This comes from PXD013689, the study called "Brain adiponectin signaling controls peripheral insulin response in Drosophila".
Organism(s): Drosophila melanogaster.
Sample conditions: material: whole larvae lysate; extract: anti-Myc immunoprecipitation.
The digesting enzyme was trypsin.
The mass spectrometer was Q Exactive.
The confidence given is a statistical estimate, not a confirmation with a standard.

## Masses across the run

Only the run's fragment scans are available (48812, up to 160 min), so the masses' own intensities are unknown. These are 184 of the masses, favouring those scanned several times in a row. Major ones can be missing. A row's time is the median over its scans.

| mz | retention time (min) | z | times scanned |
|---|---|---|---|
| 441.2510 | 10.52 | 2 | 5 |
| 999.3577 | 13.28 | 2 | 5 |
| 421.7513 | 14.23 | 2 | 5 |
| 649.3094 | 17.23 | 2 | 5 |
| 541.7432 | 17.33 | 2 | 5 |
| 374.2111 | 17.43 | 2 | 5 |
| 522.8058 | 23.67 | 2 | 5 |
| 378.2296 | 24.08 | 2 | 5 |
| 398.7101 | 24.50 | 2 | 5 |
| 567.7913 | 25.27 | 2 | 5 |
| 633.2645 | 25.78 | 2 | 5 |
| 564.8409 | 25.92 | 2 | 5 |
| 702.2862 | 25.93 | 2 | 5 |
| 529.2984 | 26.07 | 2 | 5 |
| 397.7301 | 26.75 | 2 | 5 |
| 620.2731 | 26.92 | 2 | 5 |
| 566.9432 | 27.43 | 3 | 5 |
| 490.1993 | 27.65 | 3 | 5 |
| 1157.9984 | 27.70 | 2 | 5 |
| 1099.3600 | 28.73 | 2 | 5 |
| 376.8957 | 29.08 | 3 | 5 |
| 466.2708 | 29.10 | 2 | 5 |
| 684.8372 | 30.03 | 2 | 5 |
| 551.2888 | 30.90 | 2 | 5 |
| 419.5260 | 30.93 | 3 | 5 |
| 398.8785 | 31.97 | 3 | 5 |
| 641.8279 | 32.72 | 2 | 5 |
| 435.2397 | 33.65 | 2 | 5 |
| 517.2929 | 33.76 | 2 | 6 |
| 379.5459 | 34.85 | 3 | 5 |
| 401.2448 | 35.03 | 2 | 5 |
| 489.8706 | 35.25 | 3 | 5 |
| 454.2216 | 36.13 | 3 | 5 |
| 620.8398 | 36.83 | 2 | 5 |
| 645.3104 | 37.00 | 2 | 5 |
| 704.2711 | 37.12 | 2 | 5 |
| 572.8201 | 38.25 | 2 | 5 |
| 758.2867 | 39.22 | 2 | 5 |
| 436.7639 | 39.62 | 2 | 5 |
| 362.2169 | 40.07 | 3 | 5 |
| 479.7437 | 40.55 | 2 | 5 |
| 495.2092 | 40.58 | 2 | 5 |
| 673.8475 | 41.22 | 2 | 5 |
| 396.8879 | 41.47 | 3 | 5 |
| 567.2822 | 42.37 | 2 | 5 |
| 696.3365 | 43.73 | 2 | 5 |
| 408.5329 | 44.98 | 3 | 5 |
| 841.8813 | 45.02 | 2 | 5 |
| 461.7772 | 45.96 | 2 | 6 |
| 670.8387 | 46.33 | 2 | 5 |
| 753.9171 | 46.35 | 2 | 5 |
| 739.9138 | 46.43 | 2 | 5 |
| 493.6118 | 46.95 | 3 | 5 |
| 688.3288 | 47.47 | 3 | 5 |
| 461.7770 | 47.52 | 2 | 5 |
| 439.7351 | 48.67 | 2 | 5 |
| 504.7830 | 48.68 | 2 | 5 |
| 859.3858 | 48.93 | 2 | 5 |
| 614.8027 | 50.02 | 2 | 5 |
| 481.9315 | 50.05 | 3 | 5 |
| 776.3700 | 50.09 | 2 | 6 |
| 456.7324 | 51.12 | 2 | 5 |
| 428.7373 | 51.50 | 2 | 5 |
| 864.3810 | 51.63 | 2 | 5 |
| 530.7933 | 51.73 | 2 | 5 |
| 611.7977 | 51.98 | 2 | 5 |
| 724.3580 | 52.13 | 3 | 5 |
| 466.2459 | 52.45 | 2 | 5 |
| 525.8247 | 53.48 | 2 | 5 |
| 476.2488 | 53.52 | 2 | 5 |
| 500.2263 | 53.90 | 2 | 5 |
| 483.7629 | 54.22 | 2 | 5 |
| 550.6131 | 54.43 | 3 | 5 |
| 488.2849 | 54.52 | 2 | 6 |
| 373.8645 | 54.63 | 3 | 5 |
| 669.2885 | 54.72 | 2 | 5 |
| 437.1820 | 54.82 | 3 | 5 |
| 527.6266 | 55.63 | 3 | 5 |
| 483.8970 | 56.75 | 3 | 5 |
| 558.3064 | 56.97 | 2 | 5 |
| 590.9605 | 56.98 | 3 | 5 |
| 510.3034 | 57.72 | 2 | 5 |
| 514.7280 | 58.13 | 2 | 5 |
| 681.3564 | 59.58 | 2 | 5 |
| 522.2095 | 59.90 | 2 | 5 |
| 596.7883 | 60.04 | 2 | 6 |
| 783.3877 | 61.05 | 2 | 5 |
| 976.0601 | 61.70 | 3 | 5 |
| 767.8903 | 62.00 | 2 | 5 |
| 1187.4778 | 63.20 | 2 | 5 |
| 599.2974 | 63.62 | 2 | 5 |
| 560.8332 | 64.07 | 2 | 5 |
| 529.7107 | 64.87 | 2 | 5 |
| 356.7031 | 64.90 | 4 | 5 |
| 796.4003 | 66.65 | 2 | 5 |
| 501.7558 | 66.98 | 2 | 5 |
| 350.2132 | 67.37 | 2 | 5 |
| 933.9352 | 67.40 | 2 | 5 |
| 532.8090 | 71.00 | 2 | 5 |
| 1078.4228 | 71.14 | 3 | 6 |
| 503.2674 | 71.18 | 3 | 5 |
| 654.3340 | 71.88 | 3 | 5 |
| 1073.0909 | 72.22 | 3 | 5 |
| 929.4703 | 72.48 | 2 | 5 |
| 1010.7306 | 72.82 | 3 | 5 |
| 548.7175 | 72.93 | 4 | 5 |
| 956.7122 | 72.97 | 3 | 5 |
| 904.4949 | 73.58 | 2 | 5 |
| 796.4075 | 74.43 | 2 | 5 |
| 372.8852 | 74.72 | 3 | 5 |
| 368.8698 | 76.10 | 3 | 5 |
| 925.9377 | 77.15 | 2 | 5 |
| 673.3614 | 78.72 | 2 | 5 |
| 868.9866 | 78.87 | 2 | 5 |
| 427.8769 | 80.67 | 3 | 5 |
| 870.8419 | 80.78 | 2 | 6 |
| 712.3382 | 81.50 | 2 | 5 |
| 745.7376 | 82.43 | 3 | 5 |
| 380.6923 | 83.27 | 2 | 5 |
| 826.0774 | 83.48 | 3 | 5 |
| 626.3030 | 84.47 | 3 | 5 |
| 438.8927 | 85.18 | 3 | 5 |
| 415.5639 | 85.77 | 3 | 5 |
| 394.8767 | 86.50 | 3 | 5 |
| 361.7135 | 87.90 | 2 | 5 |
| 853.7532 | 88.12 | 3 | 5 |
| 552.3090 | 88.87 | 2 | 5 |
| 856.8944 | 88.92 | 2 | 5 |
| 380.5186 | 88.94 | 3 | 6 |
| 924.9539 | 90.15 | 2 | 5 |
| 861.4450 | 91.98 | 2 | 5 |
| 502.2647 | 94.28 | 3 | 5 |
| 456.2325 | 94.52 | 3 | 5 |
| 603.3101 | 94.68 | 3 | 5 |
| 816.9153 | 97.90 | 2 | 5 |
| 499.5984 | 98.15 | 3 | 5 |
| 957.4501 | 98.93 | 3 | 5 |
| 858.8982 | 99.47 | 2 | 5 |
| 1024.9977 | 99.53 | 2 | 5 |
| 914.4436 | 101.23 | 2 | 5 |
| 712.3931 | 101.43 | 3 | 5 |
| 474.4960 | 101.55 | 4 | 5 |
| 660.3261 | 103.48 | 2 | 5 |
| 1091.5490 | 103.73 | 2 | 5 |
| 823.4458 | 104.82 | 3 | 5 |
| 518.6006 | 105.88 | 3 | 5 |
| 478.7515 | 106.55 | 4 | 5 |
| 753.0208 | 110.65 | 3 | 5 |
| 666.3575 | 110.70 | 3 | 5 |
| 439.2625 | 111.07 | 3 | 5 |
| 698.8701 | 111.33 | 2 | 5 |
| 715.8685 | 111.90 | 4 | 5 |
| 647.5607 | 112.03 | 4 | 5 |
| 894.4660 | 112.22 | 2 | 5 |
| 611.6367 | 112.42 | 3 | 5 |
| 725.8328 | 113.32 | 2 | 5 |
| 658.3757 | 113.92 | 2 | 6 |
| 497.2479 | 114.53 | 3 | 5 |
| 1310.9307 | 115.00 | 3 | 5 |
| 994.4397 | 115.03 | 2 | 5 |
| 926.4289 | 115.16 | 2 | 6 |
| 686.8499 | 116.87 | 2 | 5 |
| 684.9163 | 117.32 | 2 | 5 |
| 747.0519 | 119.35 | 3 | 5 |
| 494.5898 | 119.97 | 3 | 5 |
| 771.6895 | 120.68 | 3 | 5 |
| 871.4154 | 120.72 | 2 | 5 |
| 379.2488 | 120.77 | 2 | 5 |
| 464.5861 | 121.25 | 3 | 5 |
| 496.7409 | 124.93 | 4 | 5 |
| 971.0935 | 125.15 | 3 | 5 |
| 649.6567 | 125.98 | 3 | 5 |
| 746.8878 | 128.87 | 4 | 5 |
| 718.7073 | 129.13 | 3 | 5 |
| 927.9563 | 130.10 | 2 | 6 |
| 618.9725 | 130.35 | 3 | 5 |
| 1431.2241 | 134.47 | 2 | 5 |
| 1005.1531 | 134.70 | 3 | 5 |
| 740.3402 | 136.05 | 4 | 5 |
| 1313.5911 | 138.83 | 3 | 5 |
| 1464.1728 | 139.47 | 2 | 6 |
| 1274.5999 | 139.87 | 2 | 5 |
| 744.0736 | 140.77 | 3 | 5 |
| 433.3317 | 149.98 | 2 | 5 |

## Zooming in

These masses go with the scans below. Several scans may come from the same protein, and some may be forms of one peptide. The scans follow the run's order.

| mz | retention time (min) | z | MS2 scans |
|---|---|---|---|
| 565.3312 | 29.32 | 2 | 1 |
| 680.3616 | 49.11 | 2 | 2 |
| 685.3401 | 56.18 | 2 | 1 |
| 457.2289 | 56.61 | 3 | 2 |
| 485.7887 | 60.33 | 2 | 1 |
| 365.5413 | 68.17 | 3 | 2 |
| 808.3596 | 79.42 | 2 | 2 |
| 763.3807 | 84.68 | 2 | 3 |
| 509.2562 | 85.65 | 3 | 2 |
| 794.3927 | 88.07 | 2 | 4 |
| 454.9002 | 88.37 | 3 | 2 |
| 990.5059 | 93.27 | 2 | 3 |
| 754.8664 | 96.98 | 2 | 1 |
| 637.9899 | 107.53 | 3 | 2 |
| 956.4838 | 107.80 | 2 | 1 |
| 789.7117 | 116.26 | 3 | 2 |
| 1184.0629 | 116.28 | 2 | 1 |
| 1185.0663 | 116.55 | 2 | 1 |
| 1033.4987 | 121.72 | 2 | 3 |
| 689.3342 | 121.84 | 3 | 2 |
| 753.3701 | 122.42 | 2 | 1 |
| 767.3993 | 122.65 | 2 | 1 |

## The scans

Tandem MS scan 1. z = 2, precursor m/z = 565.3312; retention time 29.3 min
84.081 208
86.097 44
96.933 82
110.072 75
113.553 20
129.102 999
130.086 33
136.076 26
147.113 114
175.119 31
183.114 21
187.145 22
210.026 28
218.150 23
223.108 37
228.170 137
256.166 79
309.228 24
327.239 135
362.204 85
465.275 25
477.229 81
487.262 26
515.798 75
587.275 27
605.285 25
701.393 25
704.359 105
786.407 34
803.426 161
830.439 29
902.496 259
Interpretation: VKVVVQN(+0.98)SQK 0.98
Interpreted peaks:
129.102 → y(1)-18
902.496 → y(8)
84.081 → K-17 immonium
803.426 → y(7)
228.170 → b(2)
327.239 → b(3)
147.113 → y(1)
704.359 → y(6)
362.204 → y(3)
477.229 → y(4)
515.798 → y(9)^2
130.086 → y(1)-17
587.275 → y(5)-18
605.285 → y(5)
309.228 → b(3)-18

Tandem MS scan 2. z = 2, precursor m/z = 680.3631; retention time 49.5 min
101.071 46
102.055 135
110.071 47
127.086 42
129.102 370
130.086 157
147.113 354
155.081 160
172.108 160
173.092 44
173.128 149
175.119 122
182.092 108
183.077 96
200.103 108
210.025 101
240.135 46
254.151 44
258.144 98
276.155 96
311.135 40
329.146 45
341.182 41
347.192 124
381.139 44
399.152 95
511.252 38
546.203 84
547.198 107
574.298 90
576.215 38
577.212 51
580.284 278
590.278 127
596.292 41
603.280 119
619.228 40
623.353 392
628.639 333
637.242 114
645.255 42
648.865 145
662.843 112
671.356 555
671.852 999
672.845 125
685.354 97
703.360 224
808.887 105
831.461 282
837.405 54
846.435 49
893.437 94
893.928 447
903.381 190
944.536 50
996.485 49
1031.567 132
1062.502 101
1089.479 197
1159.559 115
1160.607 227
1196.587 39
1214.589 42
Interpretation: QAESLKLNEAEK 0.90
Interpreted peaks:
671.852 → parent-17^2
671.356 → parent-18^2
129.102 → y(1)-18
147.113 → y(1)
831.461 → y(7)
1160.607 → y(10)
703.360 → y(6)
172.108 → a(2)
130.086 → y(1)-17
102.055 → E immonium
1031.567 → y(9)
590.278 → y(5)
347.192 → y(3)
182.092 → b(2)-18
200.103 → b(2)
258.144 → y(2)-18
685.354 → y(6)-18
183.077 → b(2)-17
276.155 → y(2)
399.152 → b(4)-17
944.536 → y(8)
101.071 → a(1)
329.146 → b(3)
311.135 → b(3)-18
1196.587 → b(11)-17
511.252 → b(5)-18

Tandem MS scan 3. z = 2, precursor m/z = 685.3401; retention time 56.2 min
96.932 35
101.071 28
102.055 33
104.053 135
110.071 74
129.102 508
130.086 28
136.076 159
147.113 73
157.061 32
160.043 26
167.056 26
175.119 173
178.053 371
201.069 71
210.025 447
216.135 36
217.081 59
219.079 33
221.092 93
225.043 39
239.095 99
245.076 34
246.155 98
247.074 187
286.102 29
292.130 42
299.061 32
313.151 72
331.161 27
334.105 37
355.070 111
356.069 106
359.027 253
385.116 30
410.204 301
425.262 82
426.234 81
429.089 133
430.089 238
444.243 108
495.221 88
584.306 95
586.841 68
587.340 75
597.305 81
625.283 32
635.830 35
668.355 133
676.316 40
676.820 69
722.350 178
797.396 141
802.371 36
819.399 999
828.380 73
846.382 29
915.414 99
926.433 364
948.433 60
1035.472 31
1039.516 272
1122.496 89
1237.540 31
Interpretation: DSKLEEAGDLHR 0.99
Interpreted peaks:
926.433 → y(8)
1039.516 → y(9)
175.119 → y(1)
797.396 → y(7)
668.355 → y(6)
444.243 → b(4)
584.306 → y(10)^2
425.262 → y(3)
426.234 → b(4)-18
597.305 → y(5)
110.071 → H immonium
313.151 → b(3)-18
676.820 → parent-17^2
102.055 → E immonium
331.161 → b(3)
Likely interfering peptide: MDSSEPPYSEAR [z=2] - y(2) 246.155, b(2) 247.074, b(3) 334.105, y(6) 722.350, y(7) 819.399, y(9) 1035.472, y(11) 1237.540

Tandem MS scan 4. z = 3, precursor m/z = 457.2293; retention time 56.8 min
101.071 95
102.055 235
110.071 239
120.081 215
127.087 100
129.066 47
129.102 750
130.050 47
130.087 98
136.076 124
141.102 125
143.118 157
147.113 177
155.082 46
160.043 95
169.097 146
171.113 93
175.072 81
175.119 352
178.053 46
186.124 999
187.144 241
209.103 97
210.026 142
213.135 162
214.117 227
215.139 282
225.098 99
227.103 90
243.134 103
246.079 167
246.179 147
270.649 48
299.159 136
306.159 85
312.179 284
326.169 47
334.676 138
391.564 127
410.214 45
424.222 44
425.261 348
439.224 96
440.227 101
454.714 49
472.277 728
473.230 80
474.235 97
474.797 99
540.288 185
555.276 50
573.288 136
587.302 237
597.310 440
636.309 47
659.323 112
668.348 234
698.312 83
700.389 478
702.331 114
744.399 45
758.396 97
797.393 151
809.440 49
The same neutral mass as scan 3, at another charge. Recurring here: that scan's y(1), y(3), y(5), y(6) and y(7).
Interpretation: DSKLEEAGDLHR 0.99
Interpreted peaks:
597.310 → y(5)
175.119 → y(1)
425.261 → y(3)
312.179 → y(2)
110.071 → H immonium
102.055 → E immonium
668.348 → y(6)
540.288 → y(4)
213.135 → y(3)^2
797.393 → y(7)
334.676 → y(6)^2
573.288 → b(5)
299.159 → y(5)^2
702.331 → b(6)
175.072 → a(2)
555.276 → b(5)-18
454.714 → y(8)-18^2
270.649 → y(4)^2

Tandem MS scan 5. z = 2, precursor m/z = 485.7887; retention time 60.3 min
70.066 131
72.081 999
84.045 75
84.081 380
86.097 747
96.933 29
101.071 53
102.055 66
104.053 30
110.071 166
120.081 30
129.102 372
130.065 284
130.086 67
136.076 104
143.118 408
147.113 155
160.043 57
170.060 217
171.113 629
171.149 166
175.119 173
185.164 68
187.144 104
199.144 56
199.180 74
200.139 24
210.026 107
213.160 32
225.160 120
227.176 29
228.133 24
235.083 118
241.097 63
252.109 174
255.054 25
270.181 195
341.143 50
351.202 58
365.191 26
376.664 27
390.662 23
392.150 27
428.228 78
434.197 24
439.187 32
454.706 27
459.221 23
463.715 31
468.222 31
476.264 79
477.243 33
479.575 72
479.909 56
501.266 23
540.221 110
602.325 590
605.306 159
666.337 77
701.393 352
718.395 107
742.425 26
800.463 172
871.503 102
Interpretation: VAVVN(+0.98)QLAR 0.90; else VAVVNQ(+0.98)LAR 0.05
Interpreted peaks under the best match:
72.081 → V immonium
86.097 → L/I immonium
171.113 → b(2)
602.325 → y(5)
143.118 → a(2)
701.393 → y(6)
270.181 → b(3)
175.119 → y(1)
800.463 → y(7)
171.149 → internal VV-28
871.503 → y(8)
84.045 → Q-17 immonium
351.202 → y(6)^2
199.144 → internal VV
101.071 → Q immonium

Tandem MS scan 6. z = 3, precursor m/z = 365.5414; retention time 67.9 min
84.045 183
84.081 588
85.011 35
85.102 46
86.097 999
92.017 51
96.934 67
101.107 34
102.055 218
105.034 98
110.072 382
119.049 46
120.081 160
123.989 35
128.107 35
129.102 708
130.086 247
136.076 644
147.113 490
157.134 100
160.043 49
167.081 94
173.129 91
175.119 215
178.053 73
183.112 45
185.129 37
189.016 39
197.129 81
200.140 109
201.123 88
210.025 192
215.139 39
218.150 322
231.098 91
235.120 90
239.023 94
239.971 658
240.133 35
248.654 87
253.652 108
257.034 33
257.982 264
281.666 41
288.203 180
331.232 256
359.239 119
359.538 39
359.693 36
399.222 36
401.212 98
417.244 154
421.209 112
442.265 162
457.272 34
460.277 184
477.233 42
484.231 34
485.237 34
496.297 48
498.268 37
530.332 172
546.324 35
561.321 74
Interpretation: YKELTELAK 0.99
Interpreted peaks:
86.097 → L/I immonium
129.102 → y(1)-18
136.076 → Y immonium
84.081 → K-17 immonium
147.113 → y(1)
218.150 → y(2)
331.232 → y(3)
130.086 → y(1)-17
102.055 → E immonium
460.277 → y(4)
84.045 → E-18 immonium
442.265 → y(4)-18
421.209 → b(3)
200.140 → y(2)-18
201.123 → y(2)-17
561.321 → y(5)
359.538 → parent-18^3
457.272 → y(8)-18^2
101.107 → K immonium

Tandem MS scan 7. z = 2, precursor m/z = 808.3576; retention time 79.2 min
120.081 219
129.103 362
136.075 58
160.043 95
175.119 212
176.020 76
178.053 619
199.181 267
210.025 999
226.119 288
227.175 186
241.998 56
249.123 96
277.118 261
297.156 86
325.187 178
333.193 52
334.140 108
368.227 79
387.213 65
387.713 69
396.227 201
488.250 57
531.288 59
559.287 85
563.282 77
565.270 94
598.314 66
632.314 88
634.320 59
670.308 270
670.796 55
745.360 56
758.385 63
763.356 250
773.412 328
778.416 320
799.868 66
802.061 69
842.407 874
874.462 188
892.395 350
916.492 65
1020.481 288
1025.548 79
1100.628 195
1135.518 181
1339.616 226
Interpretation: FEGFDKEMNANASR 0.90
Interpreted peaks:
892.395 → y(8)
1020.481 → y(9)
670.308 → y(12)^2
277.118 → b(2)
763.356 → y(7)
1339.616 → y(12)
120.081 → F immonium
175.119 → y(1)
1135.518 → y(10)
334.140 → b(3)
249.123 → a(2)
632.314 → y(6)
333.193 → y(3)

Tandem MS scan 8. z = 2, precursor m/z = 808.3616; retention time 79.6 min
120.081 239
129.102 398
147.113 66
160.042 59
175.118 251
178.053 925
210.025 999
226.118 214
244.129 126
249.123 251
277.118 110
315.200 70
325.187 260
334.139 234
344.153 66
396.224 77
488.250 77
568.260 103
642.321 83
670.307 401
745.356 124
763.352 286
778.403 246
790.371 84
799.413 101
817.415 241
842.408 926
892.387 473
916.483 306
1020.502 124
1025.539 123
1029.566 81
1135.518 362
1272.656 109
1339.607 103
Same precursor as scan 7 and at about the same time. Recurring here: scan 7's b(2), b(3), y(1), y(7), y(8), y(10), y(12) and y(12)^2.
Interpretation: FEGFDKEMNANASR 0.99
Interpreted peaks:
892.387 → y(8)
670.307 → y(12)^2
1135.518 → y(10)
763.352 → y(7)
175.118 → y(1)
249.123 → a(2)
120.081 → F immonium
334.139 → b(3)
277.118 → b(2)
1339.607 → y(12)
568.260 → y(10)^2
344.153 → internal ANAS
Likely interfering peptide: VSGVDQIVDKDNGIR [z=2] - b(3) 244.129, y(7) 817.415, y(8) 916.483, y(9) 1029.566, y(11) 1272.656

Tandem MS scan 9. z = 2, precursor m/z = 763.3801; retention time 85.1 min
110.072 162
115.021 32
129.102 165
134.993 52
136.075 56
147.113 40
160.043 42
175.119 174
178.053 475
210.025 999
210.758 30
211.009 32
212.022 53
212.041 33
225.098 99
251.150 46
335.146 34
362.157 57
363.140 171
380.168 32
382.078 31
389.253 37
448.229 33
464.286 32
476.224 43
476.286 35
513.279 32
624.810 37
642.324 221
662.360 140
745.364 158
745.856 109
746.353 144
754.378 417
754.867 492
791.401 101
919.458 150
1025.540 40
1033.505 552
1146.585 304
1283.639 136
Interpretation: QNHLNQEWSTLR 0.99
Interpreted peaks:
1033.505 → y(8)
754.867 → parent-17^2
754.378 → parent-18^2
1146.585 → y(9)
642.324 → y(10)^2
175.119 → y(1)
363.140 → b(3)-17
110.072 → H immonium
919.458 → y(7)
662.360 → y(5)
1283.639 → y(10)
791.401 → y(6)
225.098 → b(2)-18
362.157 → b(3)-18
251.150 → internal HL
476.224 → b(4)-17
389.253 → y(3)
476.286 → y(4)
380.168 → b(3)

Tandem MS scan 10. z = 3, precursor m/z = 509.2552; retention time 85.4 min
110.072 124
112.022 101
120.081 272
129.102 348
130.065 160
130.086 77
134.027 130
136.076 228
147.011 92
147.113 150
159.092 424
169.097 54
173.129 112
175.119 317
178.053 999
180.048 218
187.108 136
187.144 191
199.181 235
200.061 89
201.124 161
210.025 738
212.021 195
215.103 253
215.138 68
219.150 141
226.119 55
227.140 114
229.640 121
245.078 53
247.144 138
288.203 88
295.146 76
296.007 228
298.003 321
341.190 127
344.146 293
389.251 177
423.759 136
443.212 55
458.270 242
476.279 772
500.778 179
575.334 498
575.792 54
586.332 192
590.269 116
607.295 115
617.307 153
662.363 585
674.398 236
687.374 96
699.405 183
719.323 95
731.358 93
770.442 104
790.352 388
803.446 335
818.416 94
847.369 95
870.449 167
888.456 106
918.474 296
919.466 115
Same neutral mass as scan 9, in a different charge state and at about the same time. Recurring here: scan 9's y(1), y(3), y(4), y(5) and y(7).
Interpretation: QNHLNQEWSTLR 0.99
Interpreted peaks:
476.279 → y(4)
662.363 → y(5)
159.092 → W immonium
175.119 → y(1)
458.270 → y(4)-18
389.251 → y(3)
110.072 → H immonium
229.640 → y(4)-18^2
590.269 → b(5)-17
919.466 → y(7)
607.295 → b(5)
847.369 → b(7)-17
288.203 → y(2)
295.146 → b(5)-18^2

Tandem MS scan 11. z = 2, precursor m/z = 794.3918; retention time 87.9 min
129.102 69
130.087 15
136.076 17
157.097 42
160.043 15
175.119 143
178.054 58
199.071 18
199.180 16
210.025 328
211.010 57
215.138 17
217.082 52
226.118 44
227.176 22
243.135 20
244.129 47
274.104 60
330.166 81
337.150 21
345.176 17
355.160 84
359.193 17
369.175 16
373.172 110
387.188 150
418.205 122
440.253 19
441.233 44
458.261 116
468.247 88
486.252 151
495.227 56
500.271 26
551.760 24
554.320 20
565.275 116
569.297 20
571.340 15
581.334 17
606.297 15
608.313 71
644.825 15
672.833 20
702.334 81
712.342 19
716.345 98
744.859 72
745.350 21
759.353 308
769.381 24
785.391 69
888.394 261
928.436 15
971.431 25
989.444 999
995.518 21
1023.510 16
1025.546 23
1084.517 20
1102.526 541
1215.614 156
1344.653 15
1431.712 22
Interpretation: VGSELITEGHFGADR 0.99
Interpreted peaks:
989.444 → y(9)
1102.526 → y(10)
759.353 → y(7)
888.394 → y(8)
1215.614 → y(11)
486.252 → b(5)
387.188 → internal GSEL
175.119 → y(1)
418.205 → y(4)
458.261 → a(5)
565.275 → y(5)
373.172 → b(4)
716.345 → y(13)^2
468.247 → b(5)-18
355.160 → b(4)-18
702.334 → y(6)
330.166 → internal SEL
744.859 → y(14)^2
608.313 → y(11)^2
129.102 → a(2)
785.391 → parent-18^2
274.104 → internal GSE
495.227 → y(9)^2
217.082 → internal SE
244.129 → b(3)
226.118 → b(3)-18
157.097 → b(2)
971.431 → y(9)-18
227.176 → internal LI
995.518 → a(10)
243.135 → internal EL
1084.517 → y(10)-18
672.833 → y(12)^2
199.071 → internal SE-18
215.138 → internal IT
581.334 → b(6)-18
345.176 → a(4)
199.180 → internal LI-28
1023.510 → b(10)
1344.653 → y(12)

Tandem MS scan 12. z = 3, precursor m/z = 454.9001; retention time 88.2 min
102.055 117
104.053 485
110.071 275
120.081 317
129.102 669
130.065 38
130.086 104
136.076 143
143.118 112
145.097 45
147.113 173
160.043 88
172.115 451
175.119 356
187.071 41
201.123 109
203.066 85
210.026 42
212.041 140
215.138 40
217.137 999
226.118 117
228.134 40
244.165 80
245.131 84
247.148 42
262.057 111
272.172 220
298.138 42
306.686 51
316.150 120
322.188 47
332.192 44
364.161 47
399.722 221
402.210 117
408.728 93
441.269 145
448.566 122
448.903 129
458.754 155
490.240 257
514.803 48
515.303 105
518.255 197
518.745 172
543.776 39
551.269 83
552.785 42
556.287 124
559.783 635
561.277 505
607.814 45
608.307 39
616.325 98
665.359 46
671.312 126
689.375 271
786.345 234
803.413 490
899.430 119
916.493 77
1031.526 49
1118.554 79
Interpretation: MISDINKAWER 0.99
Interpreted peaks:
217.137 → a(2)
559.783 → y(9)^2
561.277 → y(4)
803.413 → y(6)
104.053 → M immonium
175.119 → y(1)
689.375 → y(5)
490.240 → y(3)
458.754 → y(7)^2
316.150 → internal ISD
402.210 → y(6)^2
102.055 → E immonium
201.123 → internal IS
616.325 → y(10)^2
203.066 → internal SD
245.131 → b(2)
551.269 → y(9)-17^2
1118.554 → y(9)
916.493 → y(7)
1031.526 → y(8)
607.814 → y(10)-17^2
298.138 → internal ISD-18
228.134 → internal IN

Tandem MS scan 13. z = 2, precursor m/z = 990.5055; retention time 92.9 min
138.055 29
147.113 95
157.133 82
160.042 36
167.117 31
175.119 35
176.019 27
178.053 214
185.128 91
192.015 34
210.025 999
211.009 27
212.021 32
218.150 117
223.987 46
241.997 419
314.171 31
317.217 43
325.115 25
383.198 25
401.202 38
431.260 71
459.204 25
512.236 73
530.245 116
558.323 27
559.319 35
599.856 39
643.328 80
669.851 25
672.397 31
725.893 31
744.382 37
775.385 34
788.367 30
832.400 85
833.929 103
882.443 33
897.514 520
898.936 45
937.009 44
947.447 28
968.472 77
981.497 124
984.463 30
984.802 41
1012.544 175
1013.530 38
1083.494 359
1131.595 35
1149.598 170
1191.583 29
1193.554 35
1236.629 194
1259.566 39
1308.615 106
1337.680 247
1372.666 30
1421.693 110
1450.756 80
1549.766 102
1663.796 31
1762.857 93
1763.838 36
Interpretation: ALESEITSHDPQLQNVAK 0.99
Interpreted peaks:
897.514 → y(8)
1083.494 → b(10)
1337.680 → y(12)
1236.629 → y(11)
1012.544 → y(9)
1149.598 → y(10)
981.497 → parent-18^2
218.150 → y(2)
530.245 → b(5)
1421.693 → b(13)
1308.615 → b(12)
833.929 → y(15)^2
1549.766 → b(14)
147.113 → y(1)
1762.857 → b(16)
185.128 → b(2)
832.400 → b(15)^2
157.133 → a(2)
1450.756 → y(13)
643.328 → b(6)
968.472 → b(9)
512.236 → b(5)-18
431.260 → y(4)
317.217 → y(3)
401.202 → b(4)
744.382 → b(7)
1131.595 → y(10)-18
559.319 → y(5)
775.385 → b(14)^2
314.171 → b(3)
725.893 → y(13)^2
672.397 → y(6)
167.117 → b(2)-18
1663.796 → b(15)
383.198 → b(4)-18

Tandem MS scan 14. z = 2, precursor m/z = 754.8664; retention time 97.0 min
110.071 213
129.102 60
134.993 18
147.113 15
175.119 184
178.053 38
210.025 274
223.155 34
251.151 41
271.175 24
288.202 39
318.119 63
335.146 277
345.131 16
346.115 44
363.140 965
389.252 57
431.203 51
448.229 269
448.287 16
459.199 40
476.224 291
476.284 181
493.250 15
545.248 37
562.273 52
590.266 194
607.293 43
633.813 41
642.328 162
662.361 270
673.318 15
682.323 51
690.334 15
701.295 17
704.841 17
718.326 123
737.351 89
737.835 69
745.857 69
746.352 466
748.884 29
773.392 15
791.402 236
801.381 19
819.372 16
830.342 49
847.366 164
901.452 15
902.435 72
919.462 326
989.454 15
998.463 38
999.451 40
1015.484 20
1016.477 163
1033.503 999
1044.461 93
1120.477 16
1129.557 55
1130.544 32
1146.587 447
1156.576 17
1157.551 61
Relative to scan 10, this peptide measures about 17.03 Da lighter. Shared peaks include that scan's y(1), y(2), y(3), y(4), y(5) and y(7). Shifted by that mass: scan 10's b(5) to 590.266.
Interpretation: (-17.03)-QNHLNQEWSTLR 0.99
Interpreted peaks:
1033.503 → y(8)
363.140 → b(3)
746.352 → parent-17^2
1146.587 → y(9)
919.462 → y(7)
476.224 → b(4)
335.146 → a(3)
662.361 → y(5)
448.229 → a(4)
791.402 → y(6)
110.071 → H immonium
590.266 → b(5)
175.119 → y(1)
476.284 → y(4)
847.366 → b(7)
1016.477 → y(8)-17
642.328 → y(10)^2
718.326 → b(6)
902.435 → y(7)-17
745.857 → parent-18^2
389.252 → y(3)
1129.557 → y(9)-17
562.273 → a(5)
830.342 → b(7)-17
346.115 → b(3)-17
633.813 → y(10)-17^2
251.151 → internal HL
459.199 → b(4)-17
288.202 → y(2)
223.155 → internal HL-28
271.175 → y(2)-17
1015.484 → y(8)-18
701.295 → b(6)-17
1120.477 → b(9)
819.372 → a(7)
345.131 → b(3)-18
901.452 → y(7)-18
690.334 → a(6)
773.392 → y(6)-18
493.250 → internal HLNQ

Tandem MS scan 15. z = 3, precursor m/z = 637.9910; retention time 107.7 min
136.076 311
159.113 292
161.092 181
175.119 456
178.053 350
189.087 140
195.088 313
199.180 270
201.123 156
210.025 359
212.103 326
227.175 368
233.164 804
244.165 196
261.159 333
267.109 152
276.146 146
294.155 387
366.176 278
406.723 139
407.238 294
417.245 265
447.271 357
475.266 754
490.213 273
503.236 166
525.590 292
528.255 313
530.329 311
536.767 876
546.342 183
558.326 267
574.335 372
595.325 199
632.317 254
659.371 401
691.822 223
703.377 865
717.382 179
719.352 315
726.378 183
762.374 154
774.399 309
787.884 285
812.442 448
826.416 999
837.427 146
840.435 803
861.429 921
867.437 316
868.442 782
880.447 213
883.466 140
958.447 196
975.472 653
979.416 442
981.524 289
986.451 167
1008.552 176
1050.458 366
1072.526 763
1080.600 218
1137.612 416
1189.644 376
Interpretation: (-17.03)-QLLHVEHPNSDEILER 0.99
Interpreted peaks:
861.429 → y(7)
536.767 → y(9)^2
703.377 → b(6)
840.435 → b(7)
1072.526 → y(9)
475.266 → b(4)
975.472 → y(8)
175.119 → y(1)
812.442 → a(7)
659.371 → y(5)
574.335 → b(5)
227.175 → internal LL
447.271 → a(4)
212.103 → internal PN
719.352 → y(12)^2
528.255 → y(9)-17^2
530.329 → y(4)
774.399 → y(6)
525.590 → y(13)^3
787.884 → y(13)^2
366.176 → internal HVE
199.180 → internal LL-28
417.245 → y(3)
632.317 → parent-17^3
691.822 → b(12)^2
958.447 → y(8)-17
546.342 → a(5)
503.236 → internal HVEH
267.109 → internal EH

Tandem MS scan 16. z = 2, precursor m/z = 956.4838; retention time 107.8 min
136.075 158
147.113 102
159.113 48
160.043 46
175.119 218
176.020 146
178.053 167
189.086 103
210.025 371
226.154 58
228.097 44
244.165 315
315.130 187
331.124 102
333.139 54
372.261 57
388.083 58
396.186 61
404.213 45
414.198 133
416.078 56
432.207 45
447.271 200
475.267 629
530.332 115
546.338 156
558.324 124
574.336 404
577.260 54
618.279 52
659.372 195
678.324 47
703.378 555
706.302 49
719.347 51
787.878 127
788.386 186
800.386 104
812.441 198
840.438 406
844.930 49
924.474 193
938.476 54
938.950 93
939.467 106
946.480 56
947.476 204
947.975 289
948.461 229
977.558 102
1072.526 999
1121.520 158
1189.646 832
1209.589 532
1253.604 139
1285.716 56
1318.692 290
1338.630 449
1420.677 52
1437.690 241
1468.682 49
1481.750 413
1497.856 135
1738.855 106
The same neutral mass as scan 15, in a different charge state and at about the same time. Shared peaks include that scan's b(6), b(7), y(1), y(4), y(5), y(9), y(12)^2 and y(13)^2.
Interpretation: (-17.03)-QLLHVEHPNSDEILER 0.99
Interpreted peaks:
1072.526 → y(9)
475.267 → b(4)
703.378 → b(6)
1209.589 → y(10)
1338.630 → y(11)
840.438 → b(7)
574.336 → b(5)
947.975 → parent-17^2
1437.690 → y(12)
175.119 → y(1)
947.476 → parent-18^2
447.271 → a(4)
812.441 → a(7)
659.372 → y(5)
788.386 → y(13)^2 iso1
546.338 → a(5)
1253.604 → b(11)
787.878 → y(13)^2
530.332 → y(4)
1420.677 → y(12)-17
719.347 → y(12)^2

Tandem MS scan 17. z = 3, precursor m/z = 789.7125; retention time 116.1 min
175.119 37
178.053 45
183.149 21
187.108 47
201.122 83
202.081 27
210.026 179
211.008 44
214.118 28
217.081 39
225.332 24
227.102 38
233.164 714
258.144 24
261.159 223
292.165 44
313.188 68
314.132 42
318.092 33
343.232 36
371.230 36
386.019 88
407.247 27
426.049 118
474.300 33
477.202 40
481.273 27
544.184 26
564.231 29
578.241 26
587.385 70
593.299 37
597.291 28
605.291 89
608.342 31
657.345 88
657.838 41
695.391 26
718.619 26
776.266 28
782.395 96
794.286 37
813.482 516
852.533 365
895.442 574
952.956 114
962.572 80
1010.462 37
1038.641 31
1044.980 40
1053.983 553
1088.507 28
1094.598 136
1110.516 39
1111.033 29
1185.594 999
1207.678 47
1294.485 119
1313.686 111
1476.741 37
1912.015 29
Interpretation: FLSDDPESYKPC(+57.02)DPEIIVSR 0.99
Interpreted peaks:
1185.594 → y(10)
233.164 → a(2)
895.442 → y(15)^2
1053.983 → y(18)^2
813.482 → y(7)
261.159 → b(2)
952.956 → y(16)^2
1313.686 → y(11)
782.395 → y(13)^2
605.291 → internal PESYK
657.345 → y(11)^2
201.122 → internal LS
587.385 → y(5)
187.108 → internal VS
292.165 → internal YK
314.132 → internal PES
1044.980 → b(18)-17^2
217.081 → internal ES
1110.516 → y(19)^2
227.102 → internal PE
175.119 → y(1)
1010.462 → y(17)^2
593.299 → y(10)^2
1476.741 → y(12)
318.092 → internal SDD
474.300 → y(4)
407.247 → y(7)^2
578.241 → b(5)

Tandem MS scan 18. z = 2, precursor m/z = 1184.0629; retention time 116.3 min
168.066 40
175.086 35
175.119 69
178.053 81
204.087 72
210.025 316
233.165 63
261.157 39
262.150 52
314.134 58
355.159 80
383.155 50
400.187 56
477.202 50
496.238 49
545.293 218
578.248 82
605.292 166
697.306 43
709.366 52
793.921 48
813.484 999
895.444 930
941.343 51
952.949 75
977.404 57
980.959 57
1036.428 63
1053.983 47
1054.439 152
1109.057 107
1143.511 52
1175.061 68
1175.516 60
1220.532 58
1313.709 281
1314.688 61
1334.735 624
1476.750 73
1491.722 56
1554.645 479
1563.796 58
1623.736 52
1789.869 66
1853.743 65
Same neutral mass as scan 17, in a different charge state and at about the same time. Recurring here: scan 17's b(5), y(1), y(7), y(11), y(12), y(15)^2, y(16)^2 and y(18)^2.
Interpretation: FLSDDPESYKPC(+57.02)DPEIIVSR 0.90
Interpreted peaks:
813.484 → y(7)
895.444 → y(15)^2
1554.645 → b(13)
1313.709 → y(11)
605.292 → internal PESYK
1054.439 → b(9)
578.248 → b(5)
952.949 → y(16)^2
1476.750 → y(12)
175.119 → y(1)
1175.061 → parent-18^2
1789.869 → y(15)
1036.428 → b(9)-18
233.165 → a(2)
314.134 → internal PES
1563.796 → y(13)
262.150 → y(2)
1053.983 → y(18)^2
261.157 → b(2)

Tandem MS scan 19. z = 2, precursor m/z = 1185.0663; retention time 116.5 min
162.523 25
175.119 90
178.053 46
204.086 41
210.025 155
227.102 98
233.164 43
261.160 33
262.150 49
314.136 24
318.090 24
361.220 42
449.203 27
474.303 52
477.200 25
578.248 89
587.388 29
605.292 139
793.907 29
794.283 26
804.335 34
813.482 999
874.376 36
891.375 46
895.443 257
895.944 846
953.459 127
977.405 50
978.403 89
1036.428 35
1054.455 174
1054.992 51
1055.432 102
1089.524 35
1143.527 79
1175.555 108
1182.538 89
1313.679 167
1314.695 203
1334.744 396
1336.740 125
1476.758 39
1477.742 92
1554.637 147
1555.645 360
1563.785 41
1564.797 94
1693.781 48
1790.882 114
Interpretation: FLSDDPESYKPC(+57.02)DPEIIVSR as its M+2 isotope 0.99
Interpreted peaks:
813.482 → y(7)
895.944 → y(15)^2 iso1
1555.645 → b(13) iso1
895.443 → y(15)^2
1313.679 → y(11)
1554.637 → b(13)
605.292 → internal PESYK
1175.555 → parent-17^2
227.102 → internal PE
1564.797 → y(13) iso1
175.119 → y(1)
1182.538 → b(10)
578.248 → b(5)
474.303 → y(4)
262.150 → y(2)
891.375 → b(8)
233.164 → a(2)
361.220 → y(3)
1563.785 → y(13)
1476.758 → y(12)
1036.428 → b(9)-18
804.335 → b(7)
261.160 → b(2)
587.388 → y(5)
477.200 → internal PESY
314.136 → internal PES

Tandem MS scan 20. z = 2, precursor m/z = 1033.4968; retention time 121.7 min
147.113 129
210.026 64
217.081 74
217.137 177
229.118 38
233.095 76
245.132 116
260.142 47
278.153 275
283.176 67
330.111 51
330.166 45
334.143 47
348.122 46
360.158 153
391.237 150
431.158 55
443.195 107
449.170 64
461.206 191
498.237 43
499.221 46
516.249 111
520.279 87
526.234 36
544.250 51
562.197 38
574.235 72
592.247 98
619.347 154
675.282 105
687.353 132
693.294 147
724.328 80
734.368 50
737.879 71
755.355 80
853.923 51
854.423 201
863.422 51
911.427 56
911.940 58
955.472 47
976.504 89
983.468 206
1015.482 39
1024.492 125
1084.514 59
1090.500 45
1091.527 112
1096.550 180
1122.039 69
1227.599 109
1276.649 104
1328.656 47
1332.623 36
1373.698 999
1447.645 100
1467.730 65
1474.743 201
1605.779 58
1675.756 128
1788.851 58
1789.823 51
Interpretation: MLDTMTPGKDIEDVEIMK 0.99
Interpreted peaks:
1373.698 → y(12)
278.153 → y(2)
1474.743 → y(13)
461.206 → b(4)
217.137 → a(2)
619.347 → y(5)
360.158 → b(3)
391.237 → y(3)
693.294 → b(6)
687.353 → y(12)^2
147.113 → y(1)
1675.756 → b(15)
1024.492 → parent-18^2
245.132 → b(2)
1091.527 → y(9)
443.195 → b(4)-18
675.282 → b(6)-18
1276.649 → y(11)
1447.645 → b(13)
592.247 → b(5)
976.504 → y(8)
520.279 → y(4)
724.328 → b(13)^2
233.095 → internal TM
217.081 → internal DT
574.235 → b(5)-18
737.879 → y(13)^2
283.176 → internal PGK
449.170 → internal DTMT
1788.851 → b(16)
1605.779 → y(14)
911.427 → y(16)^2
863.422 → y(7)
853.923 → y(15)^2
330.111 → internal DTM-18
734.368 → y(6)
334.143 → internal TMT
260.142 → y(2)-18
348.122 → internal DTM
330.166 → internal LDT
1090.500 → b(10)
229.118 → internal LD
1332.623 → b(12)

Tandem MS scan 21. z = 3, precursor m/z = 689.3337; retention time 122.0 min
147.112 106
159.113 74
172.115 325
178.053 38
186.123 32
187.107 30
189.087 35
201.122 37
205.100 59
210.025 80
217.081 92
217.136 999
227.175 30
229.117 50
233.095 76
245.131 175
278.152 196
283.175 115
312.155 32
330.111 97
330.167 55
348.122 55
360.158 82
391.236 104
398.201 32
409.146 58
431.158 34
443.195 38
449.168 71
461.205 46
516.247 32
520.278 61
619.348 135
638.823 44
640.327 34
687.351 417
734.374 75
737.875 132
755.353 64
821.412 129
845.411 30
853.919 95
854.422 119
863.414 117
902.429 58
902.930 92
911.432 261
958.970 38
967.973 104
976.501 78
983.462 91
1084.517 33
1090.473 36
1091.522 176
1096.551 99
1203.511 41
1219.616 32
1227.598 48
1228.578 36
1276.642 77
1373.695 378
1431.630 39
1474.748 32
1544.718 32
The same neutral mass as scan 20, in a different charge state and at about the same time. The peaks in common include that scan's y(9), y(11), y(12), y(12)^2, y(13), y(13)^2, y(15)^2 and y(16)^2.
Interpretation: MLDTMTPGKDIEDVEIMK 0.99
Interpreted peaks:
217.136 → a(2)
687.351 → y(12)^2
1373.695 → y(12)
911.432 → y(16)^2
278.152 → y(2)
1091.522 → y(9)
245.131 → b(2)
619.348 → y(5)
737.875 → y(13)^2
854.422 → y(15)^2 iso1
863.414 → y(7)
283.175 → internal PGK
147.112 → y(1)
967.973 → y(17)^2
391.236 → y(3)
330.111 → internal DTM-18
853.919 → y(15)^2
902.930 → y(16)-18^2 iso1
217.081 → internal DT
360.158 → b(3)
976.501 → y(8)
1276.642 → y(11)
233.095 → internal TM
734.374 → y(6)
449.168 → internal DTMT
520.278 → y(4)
205.100 → internal TM-28
902.429 → y(16)-18^2
348.122 → internal DTM
330.167 → internal LDT
229.117 → internal LD
461.205 → b(4)
638.823 → y(11)^2
443.195 → b(4)-18
958.970 → y(17)-18^2
201.122 → internal LD-28
189.087 → internal DT-28
640.327 → internal PGKDIE
1219.616 → y(10)
312.155 → internal LDT-18
186.123 → internal GK
1474.748 → y(13)
398.201 → internal PGKD
845.411 → y(7)-18

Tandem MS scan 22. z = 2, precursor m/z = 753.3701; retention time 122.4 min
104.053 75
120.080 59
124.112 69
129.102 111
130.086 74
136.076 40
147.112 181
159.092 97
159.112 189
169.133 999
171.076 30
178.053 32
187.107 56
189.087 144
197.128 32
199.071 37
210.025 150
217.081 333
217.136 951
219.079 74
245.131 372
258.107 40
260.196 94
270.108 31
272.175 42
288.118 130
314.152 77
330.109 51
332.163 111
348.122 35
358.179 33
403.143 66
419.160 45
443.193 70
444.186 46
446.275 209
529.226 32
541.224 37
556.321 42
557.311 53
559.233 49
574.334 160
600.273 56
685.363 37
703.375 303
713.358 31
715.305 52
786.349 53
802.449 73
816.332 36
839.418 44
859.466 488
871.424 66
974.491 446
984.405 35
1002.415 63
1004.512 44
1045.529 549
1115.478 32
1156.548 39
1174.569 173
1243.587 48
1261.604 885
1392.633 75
Interpretation: LMSEADGVEQWIK 0.99
Interpreted peaks:
217.136 → a(2)
1261.604 → y(11)
1045.529 → y(9)
859.466 → y(7)
974.491 → y(8)
245.131 → b(2)
217.081 → internal SE
703.375 → y(5)
446.275 → y(3)
147.112 → y(1)
1174.569 → y(10)
574.334 → y(4)
189.087 → internal SE-28
288.118 → internal SEA
332.163 → b(3)
129.102 → y(1)-18
159.092 → W immonium
260.196 → y(2)
314.152 → b(3)-18
1392.633 → y(12)
104.053 → M immonium
219.079 → internal MS
130.086 → y(1)-17
802.449 → y(6)
443.193 → b(4)-18
403.143 → internal SEAD
557.311 → y(4)-17
330.109 → internal MSE-18
1243.587 → y(11)-18
444.186 → internal EQW
419.160 → internal MSEA
556.321 → y(4)-18
258.107 → internal EQ
199.071 → internal SE-18
685.363 → y(5)-18
348.122 → internal MSE
270.108 → internal SEA-18

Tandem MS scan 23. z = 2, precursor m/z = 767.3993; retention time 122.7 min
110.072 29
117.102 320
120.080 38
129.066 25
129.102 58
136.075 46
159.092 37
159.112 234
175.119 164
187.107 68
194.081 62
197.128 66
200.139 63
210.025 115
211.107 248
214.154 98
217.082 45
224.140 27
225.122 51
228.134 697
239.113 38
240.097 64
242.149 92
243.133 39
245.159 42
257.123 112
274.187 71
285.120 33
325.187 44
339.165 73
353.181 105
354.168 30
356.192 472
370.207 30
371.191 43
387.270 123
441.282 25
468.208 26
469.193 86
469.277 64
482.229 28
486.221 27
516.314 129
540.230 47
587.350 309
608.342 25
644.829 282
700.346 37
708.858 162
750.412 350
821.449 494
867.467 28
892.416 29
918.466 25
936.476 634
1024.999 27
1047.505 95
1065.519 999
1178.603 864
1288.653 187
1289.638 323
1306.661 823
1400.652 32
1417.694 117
Interpretation: VQQLEDAYAELVR 0.99
Interpreted peaks:
1065.519 → y(9)
1178.603 → y(10)
1306.661 → y(11)
228.134 → b(2)
936.476 → y(8)
821.449 → y(7)
356.192 → b(3)
750.412 → y(6)
1289.638 → y(11)-17
587.350 → y(5)
644.829 → y(11)-18^2
211.107 → b(2)-17
1288.653 → y(11)-18
175.119 → y(1)
708.858 → y(12)-18^2
516.314 → y(4)
387.270 → y(3)
1417.694 → y(12)-17
257.123 → internal QQ
353.181 → internal QLE-18
214.154 → internal QL-28
1047.505 → y(9)-18
242.149 → internal QL
339.165 → b(3)-17
274.187 → y(2)
469.277 → b(4)
200.139 → a(2)
225.122 → internal LE-18
136.075 → Y immonium
371.191 → internal QLE
243.133 → internal LE
370.207 → internal QQL
486.221 → internal QLED
441.282 → a(4)
918.466 → y(8)-18

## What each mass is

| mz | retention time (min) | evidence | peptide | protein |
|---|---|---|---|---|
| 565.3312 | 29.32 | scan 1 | VKVVVQN(+0.98)SQK | beta-Spec |
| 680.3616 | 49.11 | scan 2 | QAESLKLNEAEK | beta-Spec |
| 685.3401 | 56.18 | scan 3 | DSKLEEAGDLHR | beta-Spec |
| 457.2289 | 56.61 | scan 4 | DSKLEEAGDLHR | beta-Spec |
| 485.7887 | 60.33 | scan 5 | VAVVN(+0.98)QLAR (site uncertain) | beta-Spec |
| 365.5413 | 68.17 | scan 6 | YKELTELAK | beta-Spec |
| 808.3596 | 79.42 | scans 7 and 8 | FEGFDKEMNANASR | beta-Spec |
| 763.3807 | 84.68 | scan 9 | QNHLNQEWSTLR | beta-Spec |
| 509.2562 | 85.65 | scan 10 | QNHLNQEWSTLR | beta-Spec |
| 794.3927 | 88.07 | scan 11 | VGSELITEGHFGADR | beta-Spec |
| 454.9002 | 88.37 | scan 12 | MISDINKAWER | beta-Spec |
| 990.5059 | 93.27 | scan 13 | ALESEITSHDPQLQNVAK | beta-Spec |
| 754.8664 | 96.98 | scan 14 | (-17.03)-QNHLNQEWSTLR | beta-Spec |
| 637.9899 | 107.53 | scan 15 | (-17.03)-QLLHVEHPNSDEILER | beta-Spec |
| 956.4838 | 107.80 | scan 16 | (-17.03)-QLLHVEHPNSDEILER | beta-Spec |
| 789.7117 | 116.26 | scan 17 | FLSDDPESYKPC(+57.02)DPEIIVSR | beta-Spec |
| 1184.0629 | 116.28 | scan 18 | FLSDDPESYKPC(+57.02)DPEIIVSR | beta-Spec |
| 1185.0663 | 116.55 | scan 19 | FLSDDPESYKPC(+57.02)DPEIIVSR as its M+2 isotope | beta-Spec |
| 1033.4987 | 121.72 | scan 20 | MLDTMTPGKDIEDVEIMK | beta-Spec |
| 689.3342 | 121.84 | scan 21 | MLDTMTPGKDIEDVEIMK | beta-Spec |
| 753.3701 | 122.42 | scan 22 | LMSEADGVEQWIK | beta-Spec |
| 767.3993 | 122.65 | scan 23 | VQQLEDAYAELVR | beta-Spec |

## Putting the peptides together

- Scans 1, 2, 3, 4, 5, 6, 7, 8, 9, 10, 11, 12, 13, 14, 15, 16, 17, 18, 19, 20, 21, 22 and 23: 15 peptides of Spectrin beta chain (beta-Spec, Q00963). These scans cover residues 384-394, 580-622, 679-711, 803-814, 828-836, 851-863, 868-885, 888-938 and 1052-1063 of its 2291 residues.